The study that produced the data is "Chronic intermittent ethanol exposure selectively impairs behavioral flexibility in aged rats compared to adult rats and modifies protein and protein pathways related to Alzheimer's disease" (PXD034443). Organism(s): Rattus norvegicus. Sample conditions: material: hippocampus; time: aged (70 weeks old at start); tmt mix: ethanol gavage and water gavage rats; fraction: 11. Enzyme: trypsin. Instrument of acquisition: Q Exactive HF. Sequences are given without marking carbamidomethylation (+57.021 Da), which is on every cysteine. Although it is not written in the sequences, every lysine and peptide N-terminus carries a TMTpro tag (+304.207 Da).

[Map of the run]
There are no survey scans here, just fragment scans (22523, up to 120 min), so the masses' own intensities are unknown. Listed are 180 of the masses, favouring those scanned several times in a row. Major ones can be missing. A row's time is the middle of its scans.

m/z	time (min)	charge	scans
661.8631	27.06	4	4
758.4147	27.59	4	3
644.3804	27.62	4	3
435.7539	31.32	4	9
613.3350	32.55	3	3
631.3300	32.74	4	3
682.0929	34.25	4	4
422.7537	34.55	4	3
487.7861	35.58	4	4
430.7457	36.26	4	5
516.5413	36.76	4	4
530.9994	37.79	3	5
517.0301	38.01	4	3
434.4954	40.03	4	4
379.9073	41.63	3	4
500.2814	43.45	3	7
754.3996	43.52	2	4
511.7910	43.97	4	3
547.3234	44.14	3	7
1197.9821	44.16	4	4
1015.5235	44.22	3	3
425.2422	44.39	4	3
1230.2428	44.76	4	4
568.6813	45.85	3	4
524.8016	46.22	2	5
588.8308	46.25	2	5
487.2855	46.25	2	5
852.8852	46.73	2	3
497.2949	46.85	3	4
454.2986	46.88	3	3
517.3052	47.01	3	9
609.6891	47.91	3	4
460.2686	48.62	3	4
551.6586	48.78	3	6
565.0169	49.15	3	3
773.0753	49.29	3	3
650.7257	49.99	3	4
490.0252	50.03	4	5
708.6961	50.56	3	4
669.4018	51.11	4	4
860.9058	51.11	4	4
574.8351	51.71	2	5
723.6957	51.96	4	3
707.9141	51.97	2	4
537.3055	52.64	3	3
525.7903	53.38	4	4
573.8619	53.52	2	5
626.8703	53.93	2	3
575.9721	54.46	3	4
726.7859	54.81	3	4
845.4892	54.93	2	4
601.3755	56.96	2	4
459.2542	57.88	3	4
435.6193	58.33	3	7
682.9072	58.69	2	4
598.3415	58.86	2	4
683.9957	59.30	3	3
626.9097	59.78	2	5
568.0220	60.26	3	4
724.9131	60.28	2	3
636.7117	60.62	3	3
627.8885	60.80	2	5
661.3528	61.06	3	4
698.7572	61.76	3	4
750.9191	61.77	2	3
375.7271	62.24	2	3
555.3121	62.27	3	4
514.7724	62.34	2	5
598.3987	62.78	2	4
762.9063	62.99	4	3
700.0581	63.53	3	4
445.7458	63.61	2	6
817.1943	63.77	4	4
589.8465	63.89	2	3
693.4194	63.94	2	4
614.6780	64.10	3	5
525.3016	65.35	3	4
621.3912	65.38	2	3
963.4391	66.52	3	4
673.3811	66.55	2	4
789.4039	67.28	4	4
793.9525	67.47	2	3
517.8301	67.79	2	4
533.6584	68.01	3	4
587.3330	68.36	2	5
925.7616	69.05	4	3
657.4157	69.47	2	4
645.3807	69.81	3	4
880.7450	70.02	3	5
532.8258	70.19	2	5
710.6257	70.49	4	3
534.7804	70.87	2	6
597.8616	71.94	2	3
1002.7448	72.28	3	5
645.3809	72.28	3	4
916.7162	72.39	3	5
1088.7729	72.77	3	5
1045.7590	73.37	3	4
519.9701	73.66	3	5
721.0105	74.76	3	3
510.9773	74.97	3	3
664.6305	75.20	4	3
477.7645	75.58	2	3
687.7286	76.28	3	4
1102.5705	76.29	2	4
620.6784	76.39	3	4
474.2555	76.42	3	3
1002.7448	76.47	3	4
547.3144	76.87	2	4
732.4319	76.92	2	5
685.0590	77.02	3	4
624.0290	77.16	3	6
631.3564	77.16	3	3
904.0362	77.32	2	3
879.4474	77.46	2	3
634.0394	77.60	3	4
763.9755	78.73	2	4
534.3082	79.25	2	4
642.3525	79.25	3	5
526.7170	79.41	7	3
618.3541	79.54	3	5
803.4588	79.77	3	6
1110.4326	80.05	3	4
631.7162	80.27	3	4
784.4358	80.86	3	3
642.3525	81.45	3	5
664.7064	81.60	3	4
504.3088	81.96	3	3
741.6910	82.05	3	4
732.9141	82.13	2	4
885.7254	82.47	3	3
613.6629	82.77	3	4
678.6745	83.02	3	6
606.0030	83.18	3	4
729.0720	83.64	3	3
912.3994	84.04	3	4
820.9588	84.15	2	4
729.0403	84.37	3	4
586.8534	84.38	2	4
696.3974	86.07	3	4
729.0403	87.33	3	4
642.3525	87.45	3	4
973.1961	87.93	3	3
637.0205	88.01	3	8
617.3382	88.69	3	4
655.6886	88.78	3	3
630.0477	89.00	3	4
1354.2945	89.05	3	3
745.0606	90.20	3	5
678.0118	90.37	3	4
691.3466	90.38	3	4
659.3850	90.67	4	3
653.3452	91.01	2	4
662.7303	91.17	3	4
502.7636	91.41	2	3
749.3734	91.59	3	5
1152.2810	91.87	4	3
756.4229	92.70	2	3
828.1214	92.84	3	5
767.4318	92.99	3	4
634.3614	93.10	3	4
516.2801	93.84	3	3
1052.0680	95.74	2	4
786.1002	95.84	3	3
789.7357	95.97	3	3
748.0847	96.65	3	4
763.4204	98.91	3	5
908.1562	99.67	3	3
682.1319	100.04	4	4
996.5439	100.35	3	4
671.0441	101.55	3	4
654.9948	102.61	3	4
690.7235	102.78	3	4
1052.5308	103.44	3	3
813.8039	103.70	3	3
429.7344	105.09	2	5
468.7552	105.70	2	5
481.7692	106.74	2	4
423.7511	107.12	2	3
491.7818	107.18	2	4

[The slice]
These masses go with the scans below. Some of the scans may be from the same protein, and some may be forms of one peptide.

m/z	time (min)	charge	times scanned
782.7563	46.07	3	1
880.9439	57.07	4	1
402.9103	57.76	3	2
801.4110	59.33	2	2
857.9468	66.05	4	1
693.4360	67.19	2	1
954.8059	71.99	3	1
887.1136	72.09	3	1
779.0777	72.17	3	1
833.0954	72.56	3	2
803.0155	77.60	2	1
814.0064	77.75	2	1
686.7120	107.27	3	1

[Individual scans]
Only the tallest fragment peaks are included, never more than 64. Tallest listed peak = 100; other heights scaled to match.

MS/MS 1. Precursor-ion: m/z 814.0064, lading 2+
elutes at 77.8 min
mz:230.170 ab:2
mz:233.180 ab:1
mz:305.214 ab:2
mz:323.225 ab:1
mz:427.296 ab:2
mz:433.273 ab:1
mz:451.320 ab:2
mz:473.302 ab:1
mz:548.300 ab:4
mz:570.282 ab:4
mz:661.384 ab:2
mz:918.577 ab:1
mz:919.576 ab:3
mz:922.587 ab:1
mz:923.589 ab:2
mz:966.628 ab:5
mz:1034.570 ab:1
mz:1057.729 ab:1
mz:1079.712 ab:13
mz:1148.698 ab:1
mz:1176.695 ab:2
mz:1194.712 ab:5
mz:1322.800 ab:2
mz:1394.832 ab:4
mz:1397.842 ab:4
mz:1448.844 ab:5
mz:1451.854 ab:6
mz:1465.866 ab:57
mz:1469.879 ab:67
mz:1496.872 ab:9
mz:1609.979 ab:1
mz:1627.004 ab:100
Peaks accounted for: none
Peptide call: unknown

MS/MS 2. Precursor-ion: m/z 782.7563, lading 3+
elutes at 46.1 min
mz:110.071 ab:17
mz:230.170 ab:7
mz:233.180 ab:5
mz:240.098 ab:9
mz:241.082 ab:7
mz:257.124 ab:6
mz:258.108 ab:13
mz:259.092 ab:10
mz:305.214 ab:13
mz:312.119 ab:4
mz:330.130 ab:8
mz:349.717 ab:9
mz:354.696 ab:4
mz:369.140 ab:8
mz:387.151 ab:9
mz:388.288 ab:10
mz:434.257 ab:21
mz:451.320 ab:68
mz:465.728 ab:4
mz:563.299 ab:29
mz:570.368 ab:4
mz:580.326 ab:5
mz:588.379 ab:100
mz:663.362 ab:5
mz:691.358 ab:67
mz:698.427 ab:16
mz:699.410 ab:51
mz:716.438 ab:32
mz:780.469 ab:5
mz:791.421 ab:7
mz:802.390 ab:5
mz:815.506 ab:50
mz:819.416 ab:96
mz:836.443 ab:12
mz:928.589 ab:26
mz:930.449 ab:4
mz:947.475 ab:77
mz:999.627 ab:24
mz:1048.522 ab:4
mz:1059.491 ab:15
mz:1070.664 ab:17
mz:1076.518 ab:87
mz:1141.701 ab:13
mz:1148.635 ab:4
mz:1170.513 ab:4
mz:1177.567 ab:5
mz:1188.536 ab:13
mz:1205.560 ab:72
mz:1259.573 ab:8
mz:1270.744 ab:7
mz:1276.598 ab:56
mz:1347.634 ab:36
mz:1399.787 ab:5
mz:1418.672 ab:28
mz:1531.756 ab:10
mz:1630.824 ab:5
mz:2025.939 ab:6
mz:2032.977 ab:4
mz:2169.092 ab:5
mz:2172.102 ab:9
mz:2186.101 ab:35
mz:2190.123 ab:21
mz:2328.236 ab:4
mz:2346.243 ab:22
Peaks accounted for: y1 +K (451.320), y2 +H (588.379), y3 +Q (716.438), y4 +V (815.506), y5 +L (928.589), y6 +A (999.627), y7 +A (1070.664), y8 +A (1141.701), y9 +E (1270.744), y10 +E (1399.787), b1 +E (434.257), b2 +E (563.299), b3 +Q (691.358), b4 +Q (819.416), b5 +Q (947.475), b6 +E (1076.518), b7 +E (1205.560), b8 +A (1276.598), b9 +A (1347.634), b10 +A (1418.672), b11 +L (1531.756), b12 +V (1630.824), y2-H2O (570.368), y3-H2O (698.427), y3-NH3 (699.410), b4-NH3 (802.390), b5-NH3 (930.449), b6-NH3 (1059.491), b7-NH3 (1188.536), b8-NH3 (1259.573), a3 (663.362), a4 (791.421), a6 (1048.522), a7 (1177.567), precursor (2346.243), int EQ-H2O (240.098), int EE-H2O (241.082), int QQ (257.124), int EQ (258.108), int EE (259.092), int EEA-H2O (312.119), int EEA (330.130), int QEE-H2O (369.140), int QEE (387.151), immonium H (110.071), whole tag (305.214)
Peptide call: EEQQQEEAAALVQHK
Reliability: firm, 99%
Source protein: WD repeat-containing protein 91 (Wdr91, B2RYI0)

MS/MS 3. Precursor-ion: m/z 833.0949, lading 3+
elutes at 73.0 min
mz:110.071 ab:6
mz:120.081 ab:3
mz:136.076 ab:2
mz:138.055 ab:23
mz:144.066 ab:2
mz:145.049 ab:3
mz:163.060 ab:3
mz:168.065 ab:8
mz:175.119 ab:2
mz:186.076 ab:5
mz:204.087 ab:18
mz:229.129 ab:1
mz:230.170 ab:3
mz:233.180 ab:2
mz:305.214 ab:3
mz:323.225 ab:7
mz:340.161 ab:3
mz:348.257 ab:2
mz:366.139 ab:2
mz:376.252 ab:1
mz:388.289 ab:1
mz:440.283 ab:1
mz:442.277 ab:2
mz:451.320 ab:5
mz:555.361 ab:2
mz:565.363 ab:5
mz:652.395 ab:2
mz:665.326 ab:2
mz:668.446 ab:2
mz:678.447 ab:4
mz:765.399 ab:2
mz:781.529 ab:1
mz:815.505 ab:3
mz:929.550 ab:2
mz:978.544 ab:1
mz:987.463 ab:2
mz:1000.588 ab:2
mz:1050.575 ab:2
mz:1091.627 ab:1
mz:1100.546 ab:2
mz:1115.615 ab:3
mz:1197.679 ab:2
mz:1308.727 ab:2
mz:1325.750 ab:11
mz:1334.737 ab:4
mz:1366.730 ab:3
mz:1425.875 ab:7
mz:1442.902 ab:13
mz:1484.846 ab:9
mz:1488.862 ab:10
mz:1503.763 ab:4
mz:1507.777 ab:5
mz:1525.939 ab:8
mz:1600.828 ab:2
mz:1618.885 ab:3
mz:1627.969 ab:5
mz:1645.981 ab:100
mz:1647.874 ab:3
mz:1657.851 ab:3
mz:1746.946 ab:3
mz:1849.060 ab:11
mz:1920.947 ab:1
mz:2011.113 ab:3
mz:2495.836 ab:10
Peaks accounted for: y1 +R (175.119), y4 +GPL (442.277), y5 +L (555.361), y6 +L (668.446), y7 +L (781.529), b1 +A (376.252), a1 (348.257), HexNAc fragment oxonium (138.055), HexNAc fragment oxonium (144.066), HexNAc-2H2O oxonium (168.065), HexNAc-H2O oxonium (186.076), HexNAc oxonium (204.087), HexHexNAc oxonium (366.139), Y0 (1442.902), Y1 (1645.981), Y2 (1849.060), Y3 (2011.113), whole tag (305.214)
Peptide call: AN[Glycan:HexNAc2Hex4]ATLLLGPLR
Reliability: good, 90%
Source protein: Neurocan core protein (Ncan, P55067)

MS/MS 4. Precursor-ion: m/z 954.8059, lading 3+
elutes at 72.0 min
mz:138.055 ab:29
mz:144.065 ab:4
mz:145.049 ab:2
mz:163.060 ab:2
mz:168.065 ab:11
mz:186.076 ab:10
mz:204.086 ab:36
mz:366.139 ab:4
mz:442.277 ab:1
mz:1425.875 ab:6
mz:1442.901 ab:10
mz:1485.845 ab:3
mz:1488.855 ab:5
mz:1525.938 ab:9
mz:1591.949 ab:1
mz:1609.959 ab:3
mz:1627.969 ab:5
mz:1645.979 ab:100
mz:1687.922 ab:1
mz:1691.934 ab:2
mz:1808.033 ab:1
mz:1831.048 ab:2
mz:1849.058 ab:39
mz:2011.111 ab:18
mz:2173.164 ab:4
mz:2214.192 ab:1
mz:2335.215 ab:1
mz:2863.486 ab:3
Peaks accounted for: none
Peptide call: no peptide assigned

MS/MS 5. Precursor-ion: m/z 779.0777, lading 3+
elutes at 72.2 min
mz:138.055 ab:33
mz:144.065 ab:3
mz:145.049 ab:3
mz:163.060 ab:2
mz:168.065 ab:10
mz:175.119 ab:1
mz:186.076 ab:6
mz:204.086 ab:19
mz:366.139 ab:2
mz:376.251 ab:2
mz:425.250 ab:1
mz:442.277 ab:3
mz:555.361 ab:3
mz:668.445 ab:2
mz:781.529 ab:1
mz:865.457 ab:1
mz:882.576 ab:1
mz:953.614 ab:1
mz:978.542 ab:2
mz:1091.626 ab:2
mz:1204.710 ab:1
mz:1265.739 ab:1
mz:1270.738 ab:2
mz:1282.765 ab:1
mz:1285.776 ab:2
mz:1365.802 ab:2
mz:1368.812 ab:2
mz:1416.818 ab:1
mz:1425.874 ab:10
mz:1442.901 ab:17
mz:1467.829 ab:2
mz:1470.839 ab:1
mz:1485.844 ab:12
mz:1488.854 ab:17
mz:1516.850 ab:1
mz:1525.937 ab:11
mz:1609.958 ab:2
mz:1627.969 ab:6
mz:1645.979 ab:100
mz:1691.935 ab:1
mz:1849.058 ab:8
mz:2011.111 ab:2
Peaks accounted for: y1 +R (175.119), y4 +GPL (442.277), y5 +L (555.361), y6 +L (668.445), y7 +L (781.529), y8 +T (882.576), y9 +A (953.614), b1 +A (376.251), y4-NH3 (425.250), HexNAc fragment oxonium (138.055), HexNAc fragment oxonium (144.065), HexNAc-2H2O oxonium (168.065), HexNAc-H2O oxonium (186.076), HexNAc oxonium (204.086), HexHexNAc oxonium (366.139), Y0 (1442.901), Y1 (1645.979), Y2 (1849.058), Y3 (2011.111)
Peptide call: AN[Glycan:HexNAc2Hex3]ATLLLGPLR
Reliability: good, 90%
Source protein: Neurocan core protein (Ncan, P55067)

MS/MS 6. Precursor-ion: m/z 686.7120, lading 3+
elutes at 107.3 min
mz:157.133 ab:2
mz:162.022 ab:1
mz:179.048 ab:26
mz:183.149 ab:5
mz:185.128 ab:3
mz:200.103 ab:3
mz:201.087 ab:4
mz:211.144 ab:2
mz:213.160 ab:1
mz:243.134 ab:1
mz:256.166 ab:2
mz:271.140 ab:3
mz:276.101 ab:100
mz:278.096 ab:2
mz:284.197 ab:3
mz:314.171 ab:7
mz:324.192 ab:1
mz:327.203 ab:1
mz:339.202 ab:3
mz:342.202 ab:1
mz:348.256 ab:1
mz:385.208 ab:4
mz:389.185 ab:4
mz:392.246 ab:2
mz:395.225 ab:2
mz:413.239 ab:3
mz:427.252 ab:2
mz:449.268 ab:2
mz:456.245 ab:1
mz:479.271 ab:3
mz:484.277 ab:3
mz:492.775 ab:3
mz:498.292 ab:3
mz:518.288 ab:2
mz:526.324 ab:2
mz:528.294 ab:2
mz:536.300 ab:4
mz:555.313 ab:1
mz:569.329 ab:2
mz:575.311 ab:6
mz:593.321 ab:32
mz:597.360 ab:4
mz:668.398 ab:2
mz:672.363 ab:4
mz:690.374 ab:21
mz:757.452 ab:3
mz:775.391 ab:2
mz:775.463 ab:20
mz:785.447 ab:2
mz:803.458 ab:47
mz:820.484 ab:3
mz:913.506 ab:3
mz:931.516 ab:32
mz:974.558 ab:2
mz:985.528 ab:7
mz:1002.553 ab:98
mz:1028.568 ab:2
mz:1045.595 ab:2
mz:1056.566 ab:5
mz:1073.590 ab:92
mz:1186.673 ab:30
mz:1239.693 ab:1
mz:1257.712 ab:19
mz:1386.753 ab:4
Peaks accounted for: y1 +C (179.048), y2 +P (276.101), y3 +L (389.185), y10 (1056.566), b1 +S (392.246), b2 +G (449.268), b3 +S (536.300), b4 +G (593.321), b5 +P (690.374), b6 +I (803.458), b7 +Q (931.516), b8 +A (1002.553), b9 +A (1073.590), b10 +L (1186.673), b11 +A (1257.712), b12 +E (1386.753), b3-H2O (518.288), b4-H2O (575.311), b6-H2O (785.447), b7-H2O (913.506), b11-H2O (1239.693), a6 (775.463), a8 (974.558), a9 (1045.595), int AL-CO (157.133), int PI-CO (183.149), int AL (185.128), int QA (200.103), int AE (201.087), int PI (211.144), int LV (213.160), int EL (243.134), int AAL (256.166), int QAA (271.140), int LVA (284.197), int LAE (314.171), int ELV-H2O (324.192), int AALA (327.203), int PIQ (339.202), int ELV (342.202), int ALAE (385.208), int AELV (413.239), int LAEL (427.252)
Peptide call: SGSGPIQAALAELVALPC
Reliability: firm, 99%
Source protein: Neurocan core protein (Ncan, P55067)

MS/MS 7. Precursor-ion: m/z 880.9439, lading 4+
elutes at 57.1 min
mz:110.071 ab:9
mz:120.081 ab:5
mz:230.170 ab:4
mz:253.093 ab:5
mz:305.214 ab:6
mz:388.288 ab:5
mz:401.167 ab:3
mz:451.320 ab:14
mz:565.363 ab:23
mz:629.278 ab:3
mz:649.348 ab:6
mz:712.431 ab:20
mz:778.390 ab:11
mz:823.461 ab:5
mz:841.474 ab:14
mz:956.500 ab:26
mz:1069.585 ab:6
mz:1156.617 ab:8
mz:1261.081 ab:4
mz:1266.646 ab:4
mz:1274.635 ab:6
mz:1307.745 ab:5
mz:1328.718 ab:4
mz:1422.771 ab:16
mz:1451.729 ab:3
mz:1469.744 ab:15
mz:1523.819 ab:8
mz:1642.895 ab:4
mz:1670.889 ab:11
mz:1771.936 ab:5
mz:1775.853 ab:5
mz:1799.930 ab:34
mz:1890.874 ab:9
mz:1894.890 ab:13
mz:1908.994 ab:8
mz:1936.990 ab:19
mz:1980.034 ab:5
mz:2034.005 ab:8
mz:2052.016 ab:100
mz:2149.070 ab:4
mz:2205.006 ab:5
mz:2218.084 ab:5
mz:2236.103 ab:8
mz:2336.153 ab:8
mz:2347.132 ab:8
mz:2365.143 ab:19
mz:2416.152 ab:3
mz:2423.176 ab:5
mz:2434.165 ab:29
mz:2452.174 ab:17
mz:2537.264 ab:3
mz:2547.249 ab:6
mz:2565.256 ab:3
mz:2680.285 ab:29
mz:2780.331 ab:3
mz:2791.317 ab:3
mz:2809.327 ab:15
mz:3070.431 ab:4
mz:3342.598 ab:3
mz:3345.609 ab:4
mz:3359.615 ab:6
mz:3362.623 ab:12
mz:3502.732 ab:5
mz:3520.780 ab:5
Peaks accounted for: y1 +K (451.320), y2 +N (565.363), y3 +F (712.431), y4 +E (841.474), y5 +D (956.500), y6 +I (1069.585), y7 +S (1156.617), y10 +PSE (1469.744), b3 +SQE (649.348), b4 +E (778.390), b6 +PK (1307.745), b7 +D (1422.771), b8 +T (1523.819), b9 +F (1670.889), b10 +E (1799.930), b11 +H (1936.990), b12 +D (2052.016), b13 +P (2149.070), b14 +S (2236.103), b15 +E (2365.143), b16 +S (2452.174), b17 +I (2565.256), b18 +D (2680.285), b19 +E (2809.327), b21 +FN (3070.431), y4-H2O (823.461), y10-H2O (1451.729), b12-H2O (2034.005), b14-H2O (2218.084), b15-H2O (2347.132), b16-H2O (2434.165), b17-H2O (2547.249), b19-H2O (2791.317), a9 (1642.895), a10 (1771.936), a11 (1908.994), a17 (2537.264), int HD (253.093), int PSES (401.167), int PSESID (629.278), immonium H (110.071), immonium F (120.081), whole tag (305.214)
Peptide call: SQEEPKDTFEHDPSESIDEFNK
Reliability: firm, 99%
Source protein: Mitochondrial fission regulator (Q7TP73)

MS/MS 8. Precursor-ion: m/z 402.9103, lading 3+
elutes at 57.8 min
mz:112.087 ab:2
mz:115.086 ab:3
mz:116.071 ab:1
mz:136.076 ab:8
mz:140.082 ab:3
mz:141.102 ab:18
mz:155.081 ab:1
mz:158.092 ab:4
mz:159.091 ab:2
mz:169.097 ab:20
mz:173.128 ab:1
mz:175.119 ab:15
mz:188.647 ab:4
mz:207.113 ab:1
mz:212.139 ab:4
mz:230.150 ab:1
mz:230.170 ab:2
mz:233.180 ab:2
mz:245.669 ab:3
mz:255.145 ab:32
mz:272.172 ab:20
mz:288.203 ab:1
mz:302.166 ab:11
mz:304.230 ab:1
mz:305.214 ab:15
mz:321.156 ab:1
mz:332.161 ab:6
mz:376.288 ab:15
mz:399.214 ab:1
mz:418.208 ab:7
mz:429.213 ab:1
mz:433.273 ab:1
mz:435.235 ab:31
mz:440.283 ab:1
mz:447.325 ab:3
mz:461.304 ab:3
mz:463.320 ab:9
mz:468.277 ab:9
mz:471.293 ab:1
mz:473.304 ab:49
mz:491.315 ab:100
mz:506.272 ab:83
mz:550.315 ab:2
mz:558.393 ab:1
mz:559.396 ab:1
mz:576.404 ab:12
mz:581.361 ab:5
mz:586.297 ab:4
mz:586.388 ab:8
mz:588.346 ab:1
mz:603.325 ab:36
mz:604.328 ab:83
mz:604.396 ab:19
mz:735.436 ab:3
Peaks accounted for: y1 +R (175.119), y2 +P (272.172), y3 +Y (435.235), y4 +A (506.272), y5 +P (603.325), y5^2 (302.166), b2 +VS (491.315), b3 +L (604.396), y1-NH3 (158.092), y2-NH3 (255.145), y3-NH3 (418.208), y5-NH3 (586.297), b2-H2O (473.304), b3-H2O (586.388), a1 (376.288), a2 (463.320), a3 (576.404), int PA-CO (141.102), int PA (169.097), int PAY (332.161), int PAYP (429.213), immonium R-NH3 (112.087), immonium Y (136.076), whole tag (305.214)
Peptide call: VSLPAYPR
Reliability: firm, 99%
Source protein: Neurocan core protein (Ncan, P55067)

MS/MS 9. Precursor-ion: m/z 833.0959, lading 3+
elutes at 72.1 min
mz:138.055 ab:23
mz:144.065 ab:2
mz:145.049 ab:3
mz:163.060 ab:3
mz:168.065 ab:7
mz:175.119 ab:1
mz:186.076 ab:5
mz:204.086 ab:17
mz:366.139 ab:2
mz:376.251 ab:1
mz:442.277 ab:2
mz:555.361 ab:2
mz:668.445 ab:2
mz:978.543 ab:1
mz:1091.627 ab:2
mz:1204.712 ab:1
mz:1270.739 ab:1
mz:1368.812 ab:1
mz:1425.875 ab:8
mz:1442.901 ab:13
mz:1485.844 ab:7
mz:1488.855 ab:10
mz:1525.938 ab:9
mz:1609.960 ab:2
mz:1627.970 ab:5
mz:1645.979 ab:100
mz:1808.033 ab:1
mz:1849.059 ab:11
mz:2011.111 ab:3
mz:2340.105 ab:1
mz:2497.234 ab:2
Peaks accounted for: y1 +R (175.119), y4 +GPL (442.277), y5 +L (555.361), y6 +L (668.445), b1 +A (376.251), HexNAc fragment oxonium (138.055), HexNAc fragment oxonium (144.065), HexNAc-2H2O oxonium (168.065), HexNAc-H2O oxonium (186.076), HexNAc oxonium (204.086), HexHexNAc oxonium (366.139), Y0 (1442.901), Y1 (1645.979), Y2 (1849.059), Y3 (2011.111)
Peptide call: AN[Glycan:HexNAc2Hex4]ATLLLGPLR
Reliability: good, 90%
Source protein: Neurocan core protein (Ncan, P55067)

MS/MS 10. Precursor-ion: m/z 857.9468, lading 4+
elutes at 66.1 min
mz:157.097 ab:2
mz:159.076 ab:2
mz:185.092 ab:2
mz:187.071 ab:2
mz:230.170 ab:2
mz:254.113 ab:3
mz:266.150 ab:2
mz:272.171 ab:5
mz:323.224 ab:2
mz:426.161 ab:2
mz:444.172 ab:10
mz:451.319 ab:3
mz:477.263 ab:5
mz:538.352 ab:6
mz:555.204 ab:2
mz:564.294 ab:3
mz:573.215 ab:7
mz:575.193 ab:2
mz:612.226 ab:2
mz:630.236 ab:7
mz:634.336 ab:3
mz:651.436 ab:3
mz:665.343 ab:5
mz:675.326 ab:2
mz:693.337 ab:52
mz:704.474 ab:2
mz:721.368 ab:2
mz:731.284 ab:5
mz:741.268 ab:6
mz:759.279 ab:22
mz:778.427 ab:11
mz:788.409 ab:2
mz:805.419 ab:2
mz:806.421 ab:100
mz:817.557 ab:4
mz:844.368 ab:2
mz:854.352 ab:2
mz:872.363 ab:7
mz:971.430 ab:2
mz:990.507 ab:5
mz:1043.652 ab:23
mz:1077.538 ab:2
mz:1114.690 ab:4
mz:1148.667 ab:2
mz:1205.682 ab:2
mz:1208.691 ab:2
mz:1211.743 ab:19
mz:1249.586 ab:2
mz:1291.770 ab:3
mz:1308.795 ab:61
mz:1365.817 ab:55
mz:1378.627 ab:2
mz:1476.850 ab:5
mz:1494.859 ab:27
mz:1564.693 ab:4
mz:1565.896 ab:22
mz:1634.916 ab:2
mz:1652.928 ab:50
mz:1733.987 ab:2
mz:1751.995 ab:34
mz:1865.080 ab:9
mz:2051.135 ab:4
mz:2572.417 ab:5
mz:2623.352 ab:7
Peaks accounted for: y2 +PR (272.171), y3 +K (704.474), y4 +L (817.557), y6 +PE (1043.652), y7 +A (1114.690), y8 +P (1211.743), y9 +P (1308.795), y10 +G (1365.817), y11 +E (1494.859), y12 +A (1565.896), y13 +S (1652.928), y14 +V (1751.995), y15 +I (1865.080), y17 +GE (2051.135), y23 (2623.352), b2 +GD (477.263), b3 +S (564.294), b4 +E (693.337), b5 +I (806.421), b7 +PS (990.507), b8 +S (1077.538), b10 +GD (1249.586), b11 +E (1378.627), b13 +GE (1564.693), y9-NH3 (1291.770), y11-H2O (1476.850), y13-H2O (1634.916), y14-H2O (1733.987), b4-H2O (675.326), b5-H2O (788.409), a4 (665.343), a5 (778.427), int PS-CO (157.097), int SA (159.076), int PS (185.092), int EG (187.071), int PPA (266.150), int PSSGD (444.172), int PSSGDE (573.215)
Peptide call: GDSEIPSSGDEGEIVSAEGPPAPELKPR
Reliability: firm, 99%
Source protein: Neurocan core protein (Ncan, P55067)

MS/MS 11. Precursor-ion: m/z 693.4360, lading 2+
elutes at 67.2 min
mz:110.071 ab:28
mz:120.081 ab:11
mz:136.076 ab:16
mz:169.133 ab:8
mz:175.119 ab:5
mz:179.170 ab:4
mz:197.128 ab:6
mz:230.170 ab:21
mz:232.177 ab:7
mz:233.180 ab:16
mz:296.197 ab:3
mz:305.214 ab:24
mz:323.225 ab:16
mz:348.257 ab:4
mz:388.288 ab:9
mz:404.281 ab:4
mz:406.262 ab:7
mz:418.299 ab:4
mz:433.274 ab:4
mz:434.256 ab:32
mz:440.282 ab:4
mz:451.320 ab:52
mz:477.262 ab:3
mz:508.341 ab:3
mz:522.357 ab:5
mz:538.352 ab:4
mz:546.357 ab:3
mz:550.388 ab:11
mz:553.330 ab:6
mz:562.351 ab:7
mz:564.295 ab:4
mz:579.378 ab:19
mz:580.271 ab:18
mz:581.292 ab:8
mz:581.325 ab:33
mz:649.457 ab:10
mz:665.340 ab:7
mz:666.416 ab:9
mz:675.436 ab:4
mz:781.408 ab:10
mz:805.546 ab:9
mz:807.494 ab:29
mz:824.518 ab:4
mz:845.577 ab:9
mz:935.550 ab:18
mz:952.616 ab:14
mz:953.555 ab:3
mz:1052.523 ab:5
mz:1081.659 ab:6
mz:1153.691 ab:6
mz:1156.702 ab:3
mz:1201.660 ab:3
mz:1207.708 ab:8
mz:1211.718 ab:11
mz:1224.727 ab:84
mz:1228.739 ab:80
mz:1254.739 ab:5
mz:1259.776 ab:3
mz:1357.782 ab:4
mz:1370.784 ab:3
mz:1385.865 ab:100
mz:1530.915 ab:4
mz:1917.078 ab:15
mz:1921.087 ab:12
Peaks accounted for: y1 +K (451.320), y2 +A (522.357), y5 +GIL (805.546), y6 +F (952.616), b1 +E (434.256), b2 +F (581.325), b6 (935.550), a1 (406.262), a2 (553.330), precursor (1385.865), immonium F (120.081), whole tag (305.214)
Peptide call: EFGILAK
Reliability: good, 85%
Source protein: Kinetochore associated 1 (Kntc1, A0A8I6G9X6)

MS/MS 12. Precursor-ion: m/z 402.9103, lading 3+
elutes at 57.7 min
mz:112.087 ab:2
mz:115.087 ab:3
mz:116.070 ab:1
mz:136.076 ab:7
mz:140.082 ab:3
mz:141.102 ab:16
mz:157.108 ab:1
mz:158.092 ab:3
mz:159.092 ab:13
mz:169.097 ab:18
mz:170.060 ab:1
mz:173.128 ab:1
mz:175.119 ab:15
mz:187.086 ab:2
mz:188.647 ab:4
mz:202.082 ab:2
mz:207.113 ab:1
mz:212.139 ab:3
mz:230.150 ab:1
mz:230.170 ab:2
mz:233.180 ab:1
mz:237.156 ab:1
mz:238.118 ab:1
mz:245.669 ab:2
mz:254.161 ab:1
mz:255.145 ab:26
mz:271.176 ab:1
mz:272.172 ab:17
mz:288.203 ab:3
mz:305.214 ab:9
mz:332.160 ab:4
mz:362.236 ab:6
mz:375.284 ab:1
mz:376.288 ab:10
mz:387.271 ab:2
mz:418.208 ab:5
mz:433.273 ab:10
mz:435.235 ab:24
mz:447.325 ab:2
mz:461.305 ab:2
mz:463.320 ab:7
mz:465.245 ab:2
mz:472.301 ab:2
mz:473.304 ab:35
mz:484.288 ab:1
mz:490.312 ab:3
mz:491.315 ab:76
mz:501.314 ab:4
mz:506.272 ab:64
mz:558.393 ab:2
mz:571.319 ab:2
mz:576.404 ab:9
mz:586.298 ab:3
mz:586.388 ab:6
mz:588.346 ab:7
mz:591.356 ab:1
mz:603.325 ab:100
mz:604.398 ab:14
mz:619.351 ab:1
Same precursor as scan 8 and at about the same time. Recurring here: that scan's b2, b3, y1, y2, y3, y4 and y5.
Peaks accounted for: y1 +R (175.119), y2 +P (272.172), y3 +Y (435.235), y4 +A (506.272), y5 +P (603.325), b2 +VS (491.315), b3 +L (604.398), y1-H2O (157.108), y1-NH3 (158.092), y2-H2O (254.161), y2-NH3 (255.145), y3-NH3 (418.208), y5-NH3 (586.298), b2-H2O (473.304), b3-H2O (586.388), a1 (376.288), a2 (463.320), a3 (576.404), int PA-CO (141.102), int PA (169.097), int PAY (332.160), immonium R-NH3 (112.087), immonium Y (136.076), whole tag (305.214)
Peptide call: VSLPAYPR
Reliability: firm, 99%
Source protein: Neurocan core protein (Ncan, P55067)

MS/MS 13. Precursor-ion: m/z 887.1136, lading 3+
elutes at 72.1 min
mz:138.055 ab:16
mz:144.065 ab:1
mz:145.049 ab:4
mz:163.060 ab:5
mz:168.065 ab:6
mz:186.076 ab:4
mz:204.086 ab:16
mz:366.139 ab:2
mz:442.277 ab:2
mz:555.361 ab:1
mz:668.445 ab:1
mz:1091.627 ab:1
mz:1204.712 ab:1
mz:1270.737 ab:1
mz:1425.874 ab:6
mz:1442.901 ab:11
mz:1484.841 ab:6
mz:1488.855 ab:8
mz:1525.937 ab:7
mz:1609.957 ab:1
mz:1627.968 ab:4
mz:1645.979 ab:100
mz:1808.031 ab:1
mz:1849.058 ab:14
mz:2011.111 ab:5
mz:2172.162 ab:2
Peaks accounted for: y4 (442.277), y5 +L (555.361), y6 +L (668.445), HexNAc fragment oxonium (138.055), HexNAc fragment oxonium (144.065), HexNAc-2H2O oxonium (168.065), HexNAc-H2O oxonium (186.076), HexNAc oxonium (204.086), HexHexNAc oxonium (366.139), Y0 (1442.901), Y1 (1645.979), Y2 (1849.058), Y3 (2011.111)
Peptide call: AN[Glycan:HexNAc2Hex5]ATLLLGPLR
Reliability: good, 90%
Source protein: Neurocan core protein (Ncan, P55067)

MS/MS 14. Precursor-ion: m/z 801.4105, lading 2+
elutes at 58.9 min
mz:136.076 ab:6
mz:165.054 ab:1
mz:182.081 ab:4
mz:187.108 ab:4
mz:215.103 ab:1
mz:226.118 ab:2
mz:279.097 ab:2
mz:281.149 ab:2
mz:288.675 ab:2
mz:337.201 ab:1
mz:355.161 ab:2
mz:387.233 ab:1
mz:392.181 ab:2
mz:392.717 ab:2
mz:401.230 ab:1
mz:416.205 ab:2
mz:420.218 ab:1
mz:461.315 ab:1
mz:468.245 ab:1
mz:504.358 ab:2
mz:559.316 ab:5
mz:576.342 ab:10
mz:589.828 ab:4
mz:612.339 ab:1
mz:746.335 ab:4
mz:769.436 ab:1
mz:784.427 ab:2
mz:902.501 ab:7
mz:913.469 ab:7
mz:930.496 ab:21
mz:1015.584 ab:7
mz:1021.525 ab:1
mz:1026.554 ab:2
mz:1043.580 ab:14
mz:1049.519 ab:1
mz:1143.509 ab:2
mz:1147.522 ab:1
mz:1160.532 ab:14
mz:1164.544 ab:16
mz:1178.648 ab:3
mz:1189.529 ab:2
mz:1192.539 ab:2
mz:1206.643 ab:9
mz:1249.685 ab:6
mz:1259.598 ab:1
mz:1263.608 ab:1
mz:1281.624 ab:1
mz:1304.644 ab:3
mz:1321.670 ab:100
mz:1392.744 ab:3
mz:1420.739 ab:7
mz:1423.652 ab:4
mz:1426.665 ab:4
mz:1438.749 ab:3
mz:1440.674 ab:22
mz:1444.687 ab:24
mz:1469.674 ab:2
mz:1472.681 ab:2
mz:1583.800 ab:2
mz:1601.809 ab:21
Peaks accounted for: y1 +Y (182.081), y2 +V (281.149), b1 +R (461.315), b2 +D (576.342), b5 +PQE (930.496), b6 +L (1043.580), b7 +Y (1206.643), b8 +D (1321.670), b9 +V (1420.739), b2-NH3 (559.316), b4-NH3 (784.427), b5-NH3 (913.469), b6-NH3 (1026.554), b8-NH3 (1304.644), a5 (902.501), a6 (1015.584), a7 (1178.648), a9 (1392.744), precursor (1601.809), int DV-CO (187.108), int DV (215.103), int PQ (226.118), int YD (279.097), int PQE (355.161), int LYD (392.181), int PQEL (468.245), int PQELYD (746.335), immonium Y (136.076)
Peptide call: RDPQELYDVY
Reliability: firm, 99%
Source protein: Neurocan core protein (Ncan, P55067)

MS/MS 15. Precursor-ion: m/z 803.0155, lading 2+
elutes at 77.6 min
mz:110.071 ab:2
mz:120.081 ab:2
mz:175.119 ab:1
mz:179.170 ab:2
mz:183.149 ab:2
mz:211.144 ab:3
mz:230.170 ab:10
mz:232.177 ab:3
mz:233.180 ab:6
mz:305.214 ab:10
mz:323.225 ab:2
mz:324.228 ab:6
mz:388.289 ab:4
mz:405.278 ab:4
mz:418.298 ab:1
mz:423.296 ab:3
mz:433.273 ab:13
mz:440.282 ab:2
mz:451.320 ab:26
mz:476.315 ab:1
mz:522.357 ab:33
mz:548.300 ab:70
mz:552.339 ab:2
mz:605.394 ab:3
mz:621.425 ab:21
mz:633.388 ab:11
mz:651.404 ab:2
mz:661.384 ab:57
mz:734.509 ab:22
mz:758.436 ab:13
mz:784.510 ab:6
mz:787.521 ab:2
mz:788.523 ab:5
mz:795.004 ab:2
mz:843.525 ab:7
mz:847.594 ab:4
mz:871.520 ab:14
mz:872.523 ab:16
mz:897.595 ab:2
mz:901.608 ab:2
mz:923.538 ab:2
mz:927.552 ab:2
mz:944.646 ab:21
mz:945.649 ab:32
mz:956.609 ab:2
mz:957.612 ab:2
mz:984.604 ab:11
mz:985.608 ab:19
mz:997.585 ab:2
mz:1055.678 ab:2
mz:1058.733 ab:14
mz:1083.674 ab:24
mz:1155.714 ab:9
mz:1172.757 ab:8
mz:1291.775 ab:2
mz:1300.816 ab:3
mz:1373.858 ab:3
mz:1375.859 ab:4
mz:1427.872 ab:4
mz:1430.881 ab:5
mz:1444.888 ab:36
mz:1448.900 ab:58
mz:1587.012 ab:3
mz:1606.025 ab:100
Peaks accounted for: y1 +K (451.320), y2 +A (522.357), y3 +V (621.425), y4 +L (734.509), y5 +I (847.594), y6 +P (944.646), y8 +DL (1172.757), b1 +Q (433.273), b2 +D (548.300), b3 +L (661.384), b4 +P (758.436), b5 +I (871.520), b6 +L (984.604), b7 +V (1083.674), a1 (405.278), a3 (633.388), a5 (843.525), a6 (956.609), a7 (1055.678), int LP-CO (183.149), int LP (211.144), int LPI (324.228), int PILV (423.296), whole tag (305.214), b5 13C (872.523)
Peptide call: QDLPILVAK
Reliability: firm, 99%
Source protein: Neurocan core protein (Ncan, P55067)

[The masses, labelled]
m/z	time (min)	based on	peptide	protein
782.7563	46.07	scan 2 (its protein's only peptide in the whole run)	EEQQQEEAAALVQHK	Wdr91 (rests on one peptide)
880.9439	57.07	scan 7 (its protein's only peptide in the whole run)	SQEEPKDTFEHDPSESIDEFNK	Mitochondrial fission regulator (Q7TP73) (rests on one peptide)
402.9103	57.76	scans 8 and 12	VSLPAYPR	Ncan
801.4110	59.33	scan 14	RDPQELYDVY	Ncan
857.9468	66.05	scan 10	GDSEIPSSGDEGEIVSAEGPPAPELKPR	Ncan
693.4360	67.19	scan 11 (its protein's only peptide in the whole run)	EFGILAK	Kntc1 (rests on one peptide)
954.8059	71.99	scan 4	no label	-
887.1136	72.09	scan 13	AN[Glycan:HexNAc2Hex5]ATLLLGPLR	Ncan
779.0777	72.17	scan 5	AN[Glycan:HexNAc2Hex3]ATLLLGPLR	Ncan
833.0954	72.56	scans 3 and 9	AN[Glycan:HexNAc2Hex4]ATLLLGPLR	Ncan
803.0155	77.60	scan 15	QDLPILVAK	Ncan
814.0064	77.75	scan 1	no label	-
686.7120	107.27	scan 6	SGSGPIQAALAELVALPC	Ncan

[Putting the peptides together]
- Scans 3, 5, 6, 8, 9, 10, 12, 13, 14 and 15: 6 peptides of Neurocan core protein (Ncan, P55067). These scans cover residues 41-58, 88-96, 110-117, 120-130, 242-251 and 365-392 of its 1257 residues.